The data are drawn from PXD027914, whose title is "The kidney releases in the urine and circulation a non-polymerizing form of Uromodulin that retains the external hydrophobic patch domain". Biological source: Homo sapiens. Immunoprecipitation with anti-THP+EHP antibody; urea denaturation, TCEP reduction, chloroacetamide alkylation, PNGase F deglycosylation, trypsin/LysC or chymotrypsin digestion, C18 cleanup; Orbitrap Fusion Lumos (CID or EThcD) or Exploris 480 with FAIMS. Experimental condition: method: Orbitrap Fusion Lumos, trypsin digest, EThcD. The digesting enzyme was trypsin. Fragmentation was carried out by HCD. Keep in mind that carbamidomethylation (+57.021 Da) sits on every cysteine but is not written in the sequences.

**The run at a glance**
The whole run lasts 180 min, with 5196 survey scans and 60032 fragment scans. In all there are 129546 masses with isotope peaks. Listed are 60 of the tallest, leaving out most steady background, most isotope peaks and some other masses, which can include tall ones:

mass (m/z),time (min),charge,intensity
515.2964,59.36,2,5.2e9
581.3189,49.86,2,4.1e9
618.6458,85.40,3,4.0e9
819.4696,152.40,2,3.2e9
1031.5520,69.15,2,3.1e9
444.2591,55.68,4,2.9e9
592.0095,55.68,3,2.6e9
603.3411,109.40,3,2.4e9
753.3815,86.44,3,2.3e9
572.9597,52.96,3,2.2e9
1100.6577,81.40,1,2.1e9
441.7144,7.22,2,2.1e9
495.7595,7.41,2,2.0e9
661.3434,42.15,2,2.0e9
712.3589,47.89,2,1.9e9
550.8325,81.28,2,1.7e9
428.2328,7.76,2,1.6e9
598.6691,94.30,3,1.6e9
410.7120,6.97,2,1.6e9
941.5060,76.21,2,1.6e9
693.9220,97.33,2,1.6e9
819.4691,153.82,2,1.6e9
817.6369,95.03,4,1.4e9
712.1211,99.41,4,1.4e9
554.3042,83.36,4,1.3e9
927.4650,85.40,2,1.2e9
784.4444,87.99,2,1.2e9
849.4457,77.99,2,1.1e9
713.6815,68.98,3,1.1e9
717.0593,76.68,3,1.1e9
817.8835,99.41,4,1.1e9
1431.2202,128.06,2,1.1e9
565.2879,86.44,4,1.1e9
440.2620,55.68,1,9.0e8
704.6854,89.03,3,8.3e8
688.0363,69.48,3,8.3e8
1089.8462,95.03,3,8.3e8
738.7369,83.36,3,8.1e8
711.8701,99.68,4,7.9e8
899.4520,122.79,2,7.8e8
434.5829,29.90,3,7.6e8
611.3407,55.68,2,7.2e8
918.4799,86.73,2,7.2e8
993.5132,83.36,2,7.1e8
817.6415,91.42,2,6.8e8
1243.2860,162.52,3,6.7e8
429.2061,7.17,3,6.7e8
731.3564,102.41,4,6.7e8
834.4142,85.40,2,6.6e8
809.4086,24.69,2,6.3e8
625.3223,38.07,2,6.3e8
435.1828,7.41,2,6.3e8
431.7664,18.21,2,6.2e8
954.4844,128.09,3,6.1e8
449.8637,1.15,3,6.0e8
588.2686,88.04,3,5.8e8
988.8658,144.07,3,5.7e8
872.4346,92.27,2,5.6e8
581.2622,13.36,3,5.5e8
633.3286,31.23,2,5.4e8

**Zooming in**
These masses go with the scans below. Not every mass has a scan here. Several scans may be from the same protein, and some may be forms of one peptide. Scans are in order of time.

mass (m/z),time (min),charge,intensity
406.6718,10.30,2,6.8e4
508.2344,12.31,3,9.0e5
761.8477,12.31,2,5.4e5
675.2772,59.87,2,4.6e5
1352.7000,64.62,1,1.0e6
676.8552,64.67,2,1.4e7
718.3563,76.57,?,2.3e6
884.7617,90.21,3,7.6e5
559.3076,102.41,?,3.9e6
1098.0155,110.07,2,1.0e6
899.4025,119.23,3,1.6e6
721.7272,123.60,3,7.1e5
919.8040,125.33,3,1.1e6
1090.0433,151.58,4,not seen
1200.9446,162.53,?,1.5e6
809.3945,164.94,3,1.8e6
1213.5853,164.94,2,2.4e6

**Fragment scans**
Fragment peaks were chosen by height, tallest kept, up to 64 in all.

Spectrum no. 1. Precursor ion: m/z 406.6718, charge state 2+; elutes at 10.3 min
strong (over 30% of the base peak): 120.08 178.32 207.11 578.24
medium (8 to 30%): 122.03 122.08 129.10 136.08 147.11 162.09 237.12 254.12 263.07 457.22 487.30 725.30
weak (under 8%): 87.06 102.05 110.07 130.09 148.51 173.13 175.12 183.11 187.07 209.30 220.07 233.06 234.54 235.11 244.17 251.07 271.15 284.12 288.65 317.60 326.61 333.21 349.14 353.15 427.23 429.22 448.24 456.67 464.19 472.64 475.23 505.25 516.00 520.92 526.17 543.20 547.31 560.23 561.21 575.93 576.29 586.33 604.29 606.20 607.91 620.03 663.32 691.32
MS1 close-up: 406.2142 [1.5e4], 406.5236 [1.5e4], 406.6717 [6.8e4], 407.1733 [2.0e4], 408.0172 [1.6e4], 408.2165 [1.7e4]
Fragment matches: 120.08: imm. F, 175.12: y1, 187.07: internal GQ[Deamidated], 207.11: a2, 235.11: b2, 464.19: y3, 561.21: y5-NH3, 578.24: y5, 725.30: y6
Call: SFGGQ[Deamidated]CR
How sure: probable
Protein: Complement component C7 (C7, P10643)

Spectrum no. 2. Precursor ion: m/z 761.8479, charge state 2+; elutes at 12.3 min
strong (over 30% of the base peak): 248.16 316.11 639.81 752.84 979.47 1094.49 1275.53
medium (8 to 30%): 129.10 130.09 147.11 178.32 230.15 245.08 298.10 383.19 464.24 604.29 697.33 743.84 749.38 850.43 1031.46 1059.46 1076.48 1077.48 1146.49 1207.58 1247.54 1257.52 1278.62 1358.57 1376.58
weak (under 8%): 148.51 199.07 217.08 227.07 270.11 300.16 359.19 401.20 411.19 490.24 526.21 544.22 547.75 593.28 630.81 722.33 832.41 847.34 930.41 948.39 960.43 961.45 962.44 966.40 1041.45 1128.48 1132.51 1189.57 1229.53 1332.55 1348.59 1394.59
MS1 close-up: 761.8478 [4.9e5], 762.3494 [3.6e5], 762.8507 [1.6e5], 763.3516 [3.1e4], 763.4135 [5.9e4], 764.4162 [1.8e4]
Fragment matches: 129.10: y1-H2O, 130.09: y1-NH3, 147.11: y1, 217.08: a2, 227.07: b2-H2O, 230.15: y2-H2O, 245.08: b2, 248.16: y2, 298.10: b3-H2O, 300.16: internal DAL, 316.11: b3, 359.19: y3-H2O, 411.19: b4-H2O, 464.24: y4, 490.24: y8++, 526.21: b5-H2O, 544.22: b5, 547.75: y9++, 593.28: y5, 604.29: y10++, 630.81: y11-H2O++, 639.81: y11++, 697.33: y12++, 749.38: y6, 752.84: precursor-H2O++, 832.41: y7-H2O, 850.43: y7, 930.41: b8, 961.45: y8-H2O, 962.44: y8-NH3, 979.47: y8, 1031.46: a9, 1041.45: b9-H2O, 1059.46: b9, 1076.48: y9-H2O, 1077.48: y9-NH3, 1094.49: y9, 1128.48: b10-H2O, 1146.49: b10, 1189.57: y10-H2O, 1207.58: y10, 1247.54: a11, 1257.52: b11-H2O, 1275.53: b11, 1278.62: y11, 1348.59: a12, 1358.57: b12-H2O, 1376.58: b12
Call: EDALN[Deamidated]ETRESETK
How sure: secure
Protein: Clusterin (CLU, P10909)

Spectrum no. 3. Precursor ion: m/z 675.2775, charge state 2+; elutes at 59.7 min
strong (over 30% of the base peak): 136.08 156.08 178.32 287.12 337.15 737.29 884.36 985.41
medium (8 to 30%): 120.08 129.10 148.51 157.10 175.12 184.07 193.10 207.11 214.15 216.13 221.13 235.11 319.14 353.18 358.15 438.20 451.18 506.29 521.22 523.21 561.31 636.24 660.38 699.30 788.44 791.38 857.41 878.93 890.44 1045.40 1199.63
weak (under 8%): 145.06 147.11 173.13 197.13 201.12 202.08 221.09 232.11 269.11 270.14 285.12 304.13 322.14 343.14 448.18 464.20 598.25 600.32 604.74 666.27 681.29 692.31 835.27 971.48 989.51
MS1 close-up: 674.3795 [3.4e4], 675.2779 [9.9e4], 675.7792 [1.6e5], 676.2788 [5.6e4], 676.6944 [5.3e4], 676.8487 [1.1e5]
Fragment matches: 120.08: imm. F, 136.08: imm. Y, 145.06: b2, 156.08: y1, 184.07: b3-H2O, 193.10: internal GY-CO, 202.08: b3, 207.11: internal YA-CO, 221.09: internal GY, 235.11: internal YA, 269.11: y2-H2O, 287.12: y2, 304.13: internal GYT-H2O, 322.14: internal GYT, 358.15: y3, 448.18: b5-H2O, 451.18: internal TDYA, 521.22: y4, 636.24: y5, 666.27: precursor-H2O++, 737.29: y6, 884.36: y7, 985.41: y8
Call: GSGYTFTDYAMH
How sure: secure

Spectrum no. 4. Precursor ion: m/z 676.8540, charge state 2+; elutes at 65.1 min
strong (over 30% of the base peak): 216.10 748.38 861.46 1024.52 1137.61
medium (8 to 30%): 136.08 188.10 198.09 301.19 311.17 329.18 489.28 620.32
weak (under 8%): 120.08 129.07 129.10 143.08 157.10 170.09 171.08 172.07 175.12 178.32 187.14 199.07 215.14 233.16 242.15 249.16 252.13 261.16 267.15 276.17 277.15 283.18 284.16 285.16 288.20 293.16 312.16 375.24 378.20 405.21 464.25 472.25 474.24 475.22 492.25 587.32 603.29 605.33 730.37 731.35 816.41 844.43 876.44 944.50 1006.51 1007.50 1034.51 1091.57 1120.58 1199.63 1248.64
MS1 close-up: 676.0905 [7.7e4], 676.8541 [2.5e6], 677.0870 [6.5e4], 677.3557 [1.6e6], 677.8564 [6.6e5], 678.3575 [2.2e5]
Fragment matches: 136.08: imm. Y, 175.12: y1, 187.14: internal TL-CO, 188.10: a2, 198.09: b2-H2O, 199.07: b2-NH3, 215.14: internal TL, 216.10: b2, 242.15: internal LQ, 249.16: internal LY-CO, 277.15: internal LY, 288.20: y2, 301.19: a3, 311.17: b3-H2O, 312.16: b3-NH3, 329.18: b3, 375.24: y3, 378.20: internal TLY, 405.21: internal YLQ, 464.25: a4, 472.25: y4-NH3, 474.24: b4-H2O, 475.22: b4-NH3, 489.28: y4, 492.25: b4, 587.32: b5-H2O, 603.29: y5-NH3, 605.33: b5, 620.32: y5, 730.37: y6-H2O, 731.35: y6-NH3, 748.38: y6, 844.43: y7-NH3, 861.46: y7, 1006.51: y8-H2O, 1007.50: y8-NH3, 1024.52: y8, 1120.58: y9-NH3, 1137.61: y9
Call: NTLYLQMNSLR
How sure: secure
Protein: Immunoglobulin heavy variable 3-74 (IGHV3-74, A0A0B4J1X5) (or a close relative)

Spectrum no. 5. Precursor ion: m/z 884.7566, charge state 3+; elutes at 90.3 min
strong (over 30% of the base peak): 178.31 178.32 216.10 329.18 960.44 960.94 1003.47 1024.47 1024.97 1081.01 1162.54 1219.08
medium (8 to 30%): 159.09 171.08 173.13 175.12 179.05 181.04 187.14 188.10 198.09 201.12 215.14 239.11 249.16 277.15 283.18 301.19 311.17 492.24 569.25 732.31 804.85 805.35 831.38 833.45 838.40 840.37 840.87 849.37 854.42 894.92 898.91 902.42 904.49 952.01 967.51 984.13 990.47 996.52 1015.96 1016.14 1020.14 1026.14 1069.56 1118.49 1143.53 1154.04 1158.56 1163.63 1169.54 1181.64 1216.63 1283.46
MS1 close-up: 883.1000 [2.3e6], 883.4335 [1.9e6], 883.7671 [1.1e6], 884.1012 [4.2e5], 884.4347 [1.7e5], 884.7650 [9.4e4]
Relative to scan 4, the neutral mass is about 1299.55 Da heavier. The peaks in common include that scan's b2, b3, b4 and y1.
Fragment matches: 173.13: internal SL-CO, 175.12: y1, 187.14: internal TL-CO, 188.10: a2, 198.09: b2-H2O, 201.12: internal SL, 215.14: internal TL, 216.10: b2, 249.16: internal LY-CO, 277.15: internal LY, 301.19: a3, 311.17: b3-H2O, 329.18: b3, 492.24: b4, 569.25: y4, 732.31: y5, 831.38: y6, 894.92: y15++, 902.42: y7, 960.44: y16++, 960.94: y16++ M+1, 1003.47: y8, 1015.96: y17-NH3++, 1024.47: y17++, 1024.97: y17++ M+1, 1081.01: y18++, 1118.49: y9, 1154.04: y19-NH3++, 1162.54: y19++, 1219.08: y20++
Call: NTLYLQMNSLRAEDTAVYYCAR
How sure: secure
Protein: Immunoglobulin heavy variable 3-74 (IGHV3-74, A0A0B4J1X5) (or a close relative)

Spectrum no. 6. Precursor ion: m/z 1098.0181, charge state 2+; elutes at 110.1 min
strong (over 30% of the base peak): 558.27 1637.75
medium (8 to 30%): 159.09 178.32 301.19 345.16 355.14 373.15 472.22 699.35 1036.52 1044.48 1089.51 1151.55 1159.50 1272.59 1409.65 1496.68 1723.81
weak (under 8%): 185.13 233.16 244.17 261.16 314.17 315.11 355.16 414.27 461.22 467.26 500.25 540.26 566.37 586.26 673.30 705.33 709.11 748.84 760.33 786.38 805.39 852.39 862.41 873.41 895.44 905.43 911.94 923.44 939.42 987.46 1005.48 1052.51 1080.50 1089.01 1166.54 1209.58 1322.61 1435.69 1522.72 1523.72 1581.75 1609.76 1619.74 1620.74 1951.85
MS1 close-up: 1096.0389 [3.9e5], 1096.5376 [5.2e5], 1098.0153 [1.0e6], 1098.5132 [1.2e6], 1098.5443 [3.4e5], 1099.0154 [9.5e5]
Fragment matches: none made
Call: no peptide assigned

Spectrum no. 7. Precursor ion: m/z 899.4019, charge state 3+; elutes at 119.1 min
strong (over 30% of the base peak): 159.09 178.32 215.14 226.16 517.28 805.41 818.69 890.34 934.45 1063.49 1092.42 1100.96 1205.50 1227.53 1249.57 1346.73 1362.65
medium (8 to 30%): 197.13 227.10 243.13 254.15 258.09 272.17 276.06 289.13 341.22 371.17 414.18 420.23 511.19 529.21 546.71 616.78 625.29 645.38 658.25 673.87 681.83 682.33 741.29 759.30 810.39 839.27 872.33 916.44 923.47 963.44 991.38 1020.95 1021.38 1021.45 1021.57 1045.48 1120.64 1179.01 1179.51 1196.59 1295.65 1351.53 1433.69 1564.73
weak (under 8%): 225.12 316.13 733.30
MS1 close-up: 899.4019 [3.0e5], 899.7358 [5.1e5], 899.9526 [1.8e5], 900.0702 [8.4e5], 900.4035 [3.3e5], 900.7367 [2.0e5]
Fragment matches: 159.09: imm. W, 215.14: a2, 225.12: b2-H2O, 226.16: internal KP, 243.13: b2, 254.15: internal PGV, 258.09: internal PC, 276.06: internal CN[Deamidated], 289.13: internal CK, 316.13: internal WE, 371.17: internal PCL, 414.18: internal PGVC, 420.23: y3, 517.28: y4, 529.21: internal PGVCN[Deamidated], 616.78: y9-NH3++, 625.29: y9++, 645.38: y5, 658.25: internal PGVCN[Deamidated]E, 681.83: y10++, 682.33: y10++ M+1, 805.41: y6, 818.69: y20+++, 916.44: y7-H2O, 934.45: y7, 963.44: y15++, 1020.95: y16++, 1021.45: y16++ M+1, 1045.48: y8-H2O, 1063.49: y8, 1100.96: y17++, 1179.01: y19++, 1179.51: y19++ M+1, 1227.53: y20++, 1249.57: y9, 1362.65: y10, 1433.69: y11, 1564.73: y12
Call: ELPGVCN[Deamidated]ETMMALWEECKPCLK
How sure: secure
Protein: Clusterin (CLU, P10909)

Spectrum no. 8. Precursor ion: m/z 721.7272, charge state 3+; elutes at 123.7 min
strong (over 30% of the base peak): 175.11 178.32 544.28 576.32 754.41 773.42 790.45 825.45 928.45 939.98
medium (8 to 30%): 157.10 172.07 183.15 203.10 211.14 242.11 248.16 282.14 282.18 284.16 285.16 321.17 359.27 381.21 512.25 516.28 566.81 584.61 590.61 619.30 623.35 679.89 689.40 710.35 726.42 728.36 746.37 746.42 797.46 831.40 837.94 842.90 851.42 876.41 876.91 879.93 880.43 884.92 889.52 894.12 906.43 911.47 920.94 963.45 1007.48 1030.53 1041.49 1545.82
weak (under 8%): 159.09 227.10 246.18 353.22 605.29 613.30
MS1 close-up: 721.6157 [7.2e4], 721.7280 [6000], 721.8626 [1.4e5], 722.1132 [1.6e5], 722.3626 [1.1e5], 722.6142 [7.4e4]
Fragment matches: none made
Call: unknown

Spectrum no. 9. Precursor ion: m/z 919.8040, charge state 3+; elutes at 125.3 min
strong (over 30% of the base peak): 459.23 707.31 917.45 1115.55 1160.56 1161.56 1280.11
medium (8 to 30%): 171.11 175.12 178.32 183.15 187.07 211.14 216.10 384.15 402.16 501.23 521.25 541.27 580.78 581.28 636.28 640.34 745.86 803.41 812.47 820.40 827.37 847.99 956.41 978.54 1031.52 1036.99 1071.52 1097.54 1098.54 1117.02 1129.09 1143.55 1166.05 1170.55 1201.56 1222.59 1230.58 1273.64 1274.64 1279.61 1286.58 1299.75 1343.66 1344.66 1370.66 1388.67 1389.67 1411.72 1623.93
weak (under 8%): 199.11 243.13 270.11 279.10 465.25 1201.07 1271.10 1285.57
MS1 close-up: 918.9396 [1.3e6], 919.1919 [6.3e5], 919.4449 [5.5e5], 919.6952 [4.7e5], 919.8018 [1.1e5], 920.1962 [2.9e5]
Fragment matches: 187.07: b2, 270.11: b3-H2O, 384.15: b4-H2O, 402.16: b4, 501.23: b5, 812.47: y14++, 847.99: y15++, 978.54: y18++, 1129.09: y21++, 1299.75: y11, 1623.93: y14
Call: DATNVGDEGGFAPNILENKEGLE[Methyl]LLK
How sure: outside chance
Not ruled out: DATNVGDEGGFAPNILENKE[Methyl]GLELLK, outside chance; DATNVGDEGGFAPNILE[Methyl]NKEGLELLK, outside chance; DATNVGDEGGFAPNILENK[Methyl]EGLELLK, outside chance
The doubt is over which residue is modified.
Protein: Alpha-enolase (ENO1, P06733), if the peptide is right

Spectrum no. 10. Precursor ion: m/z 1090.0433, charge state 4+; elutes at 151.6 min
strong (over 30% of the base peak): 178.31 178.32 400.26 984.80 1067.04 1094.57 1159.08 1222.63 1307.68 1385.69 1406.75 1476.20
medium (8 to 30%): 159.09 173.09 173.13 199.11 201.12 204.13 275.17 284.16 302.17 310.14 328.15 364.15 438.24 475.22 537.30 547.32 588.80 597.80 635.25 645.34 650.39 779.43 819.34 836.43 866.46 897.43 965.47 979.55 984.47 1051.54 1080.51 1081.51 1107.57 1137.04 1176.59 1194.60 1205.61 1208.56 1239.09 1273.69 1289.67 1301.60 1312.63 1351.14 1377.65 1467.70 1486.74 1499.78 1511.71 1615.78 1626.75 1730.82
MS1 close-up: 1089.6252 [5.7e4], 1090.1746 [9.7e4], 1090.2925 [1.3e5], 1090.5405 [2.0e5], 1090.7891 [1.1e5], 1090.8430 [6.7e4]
Fragment matches: 173.13: internal LS-CO, 199.11: internal PT, 201.12: internal LS, 204.13: y2, 310.14: internal PTE-H2O, 328.15: internal PTE, 400.26: y4, 475.22: internal PTEF, 547.32: y5, 588.80: b10-H2O++, 597.80: b10++, 635.25: internal PTEFC, 645.34: b11-H2O++, 836.43: y8, 897.43: b7, 965.47: y9, 984.47: y27+++, 984.80: y27+++ M+1, 1067.04: y20++, 1080.51: y10, 1081.51: y10 M+1, 1107.57: b9, 1159.08: y22++, 1176.59: b10-H2O, 1194.60: b10, 1208.56: y11, 1239.09: y23++, 1289.67: b11-H2O, 1307.68: b11, 1312.63: y24++, 1377.65: y37+++, 1406.75: b12, 1467.70: y27-NH3++, 1476.20: y27++, 1511.71: y14, 1626.75: y15
Call: LLEPHCFPLSLVPTEFCPSPPALKDGFVQDEGTMFPVGK
How sure: secure
Protein: Complement component C7 (C7, P10643)

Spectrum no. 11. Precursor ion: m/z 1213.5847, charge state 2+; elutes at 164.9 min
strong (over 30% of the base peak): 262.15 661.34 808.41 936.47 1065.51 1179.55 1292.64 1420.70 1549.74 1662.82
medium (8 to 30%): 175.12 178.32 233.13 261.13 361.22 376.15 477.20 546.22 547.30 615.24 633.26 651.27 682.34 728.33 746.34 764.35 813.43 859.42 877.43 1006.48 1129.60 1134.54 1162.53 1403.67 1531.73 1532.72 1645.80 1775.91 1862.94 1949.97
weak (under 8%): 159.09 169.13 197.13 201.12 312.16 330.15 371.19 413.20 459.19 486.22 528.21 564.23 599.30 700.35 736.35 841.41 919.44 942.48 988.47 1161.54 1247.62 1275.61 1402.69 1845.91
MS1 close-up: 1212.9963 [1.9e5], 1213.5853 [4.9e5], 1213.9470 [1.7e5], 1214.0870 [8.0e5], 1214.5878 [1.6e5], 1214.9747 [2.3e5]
Fragment matches: 159.09: imm. W, 175.12: y1, 197.13: b2-CH4SO, 201.12: internal SL, 233.13: a2, 261.13: b2, 262.15: y2, 312.16: b3-CH4SO, 361.22: y3, 371.19: internal LEQ, 376.15: b3, 413.20: b4-CH4SO, 459.19: b4-H2O, 477.20: b4, 546.22: b5-H2O, 547.30: y4, 564.23: b5, 633.26: b6-H2O, 651.27: b6, 661.34: y5, 700.35: b7-CH4SO, 736.35: a7, 746.34: b7-H2O, 764.35: b7, 808.41: y6, 813.43: b8-CH4SO, 859.42: b8-H2O, 877.43: b8, 919.44: y7-NH3, 936.47: y7, 942.48: b9-CH4SO, 988.47: b9-H2O, 1006.48: b9, 1065.51: y8, 1134.54: b10, 1161.54: y9-H2O, 1162.53: y9-NH3, 1179.55: y9, 1247.62: b11, 1275.61: y10-NH3, 1292.64: y10, 1402.69: y11-H2O, 1403.67: y11-NH3, 1420.70: y11, 1531.73: y12-H2O, 1532.72: y12-NH3, 1549.74: y12, 1645.80: y13-NH3, 1662.82: y13, 1775.91: y14, 1845.91: y15-NH3, 1862.94: y15, 1949.97: y16
Call: M[Oxidation]LN[Deamidated]TSSLLEQLNEQFNWVSR
How sure: secure
Protein: Clusterin (CLU, P10909)

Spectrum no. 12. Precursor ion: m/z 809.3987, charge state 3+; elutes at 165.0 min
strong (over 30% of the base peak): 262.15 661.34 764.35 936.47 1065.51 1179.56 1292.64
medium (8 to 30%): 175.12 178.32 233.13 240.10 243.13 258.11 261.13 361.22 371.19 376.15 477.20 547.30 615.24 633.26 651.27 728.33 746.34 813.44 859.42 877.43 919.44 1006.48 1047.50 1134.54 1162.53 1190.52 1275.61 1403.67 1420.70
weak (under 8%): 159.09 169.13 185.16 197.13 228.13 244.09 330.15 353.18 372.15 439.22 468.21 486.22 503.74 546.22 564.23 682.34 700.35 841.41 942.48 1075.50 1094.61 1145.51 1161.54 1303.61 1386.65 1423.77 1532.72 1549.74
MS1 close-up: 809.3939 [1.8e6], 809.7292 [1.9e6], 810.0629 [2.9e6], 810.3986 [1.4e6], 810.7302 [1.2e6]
The same neutral mass as scan 11, in a different charge state and at about the same time. Shared peaks include that scan's y4, y5, y7, y8, y9, y10, y11 and y12.
Fragment matches: 159.09: imm. W, 175.12: y1, 197.13: b2-CH4SO, 228.13: internal LN, 233.13: a2, 240.10: internal EQ-H2O, 243.13: internal LE, 244.09: internal NE, 258.11: internal EQ, 261.13: b2, 262.15: y2, 353.18: internal LEQ-H2O, 361.22: y3, 371.19: internal LEQ, 372.15: internal NEQ, 376.15: b3, 477.20: b4, 546.22: b5-H2O, 547.30: y4, 564.23: b5, 633.26: b6-H2O, 651.27: b6, 661.34: y5, 700.35: b7-CH4SO, 746.34: b7-H2O, 764.35: b7, 813.44: b8-CH4SO, 859.42: b8-H2O, 877.43: b8, 919.44: y7-NH3, 936.47: y7, 942.48: b9-CH4SO, 1006.48: b9, 1047.50: y8-H2O, 1065.51: y8, 1134.54: b10, 1161.54: y9-H2O, 1162.53: y9-NH3, 1179.56: y9, 1275.61: y10-NH3, 1292.64: y10, 1403.67: y11-NH3, 1420.70: y11, 1532.72: y12-NH3, 1549.74: y12
Call: M[Oxidation]LN[Deamidated]TSSLLEQLNEQFNWVSR
How sure: probable
Protein: Clusterin (CLU, P10909)

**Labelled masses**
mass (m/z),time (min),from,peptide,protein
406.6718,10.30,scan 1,SFGGQ[Deamidated]CR,C7
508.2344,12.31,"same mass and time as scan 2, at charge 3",EDALN[Deamidated]ETRESETK,CLU
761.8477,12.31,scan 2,EDALN[Deamidated]ETRESETK,CLU
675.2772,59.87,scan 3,GSGYTFTDYAMH,-
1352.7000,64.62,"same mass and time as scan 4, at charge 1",NTLYLQMNSLR,IGHV3-74 (or a close relative)
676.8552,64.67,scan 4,NTLYLQMNSLR,IGHV3-74 (or a close relative)
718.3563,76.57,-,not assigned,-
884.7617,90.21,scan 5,NTLYLQMNSLRAEDTAVYYCAR,IGHV3-74 (or a close relative)
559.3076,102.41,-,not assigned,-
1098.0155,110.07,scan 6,not assigned,-
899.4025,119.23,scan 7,ELPGVCN[Deamidated]ETMMALWEECKPCLK,CLU
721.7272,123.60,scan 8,not assigned,-
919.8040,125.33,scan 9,DATNVGDEGGFAPNILENKEGLE[Methyl]LLK (only a guess),"ENO1, if the peptide is right"
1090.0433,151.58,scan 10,LLEPHCFPLSLVPTEFCPSPPALKDGFVQDEGTMFPVGK,C7
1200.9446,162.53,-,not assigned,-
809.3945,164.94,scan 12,M[Oxidation]LN[Deamidated]TSSLLEQLNEQFNWVSR,CLU
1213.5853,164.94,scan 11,M[Oxidation]LN[Deamidated]TSSLLEQLNEQFNWVSR,CLU

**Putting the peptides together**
- Scans 1 and 10: 2 peptides of Complement component C7 (C7, P10643). These scans cover residues 160-166 and 555-593 of its 843 residues.
- Scans 2, 7, 11 and 12: 3 peptides of Clusterin (CLU, P10909). These scans cover residues 82-94, 97-118 and 352-371 of its 449 residues.
- Scans 4 and 5: 2 peptides of Immunoglobulin heavy variable 3-74 (IGHV3-74, A0A0B4J1X5). These scans cover residues 96-117 of its 117 residues. Each could also come from a close relative.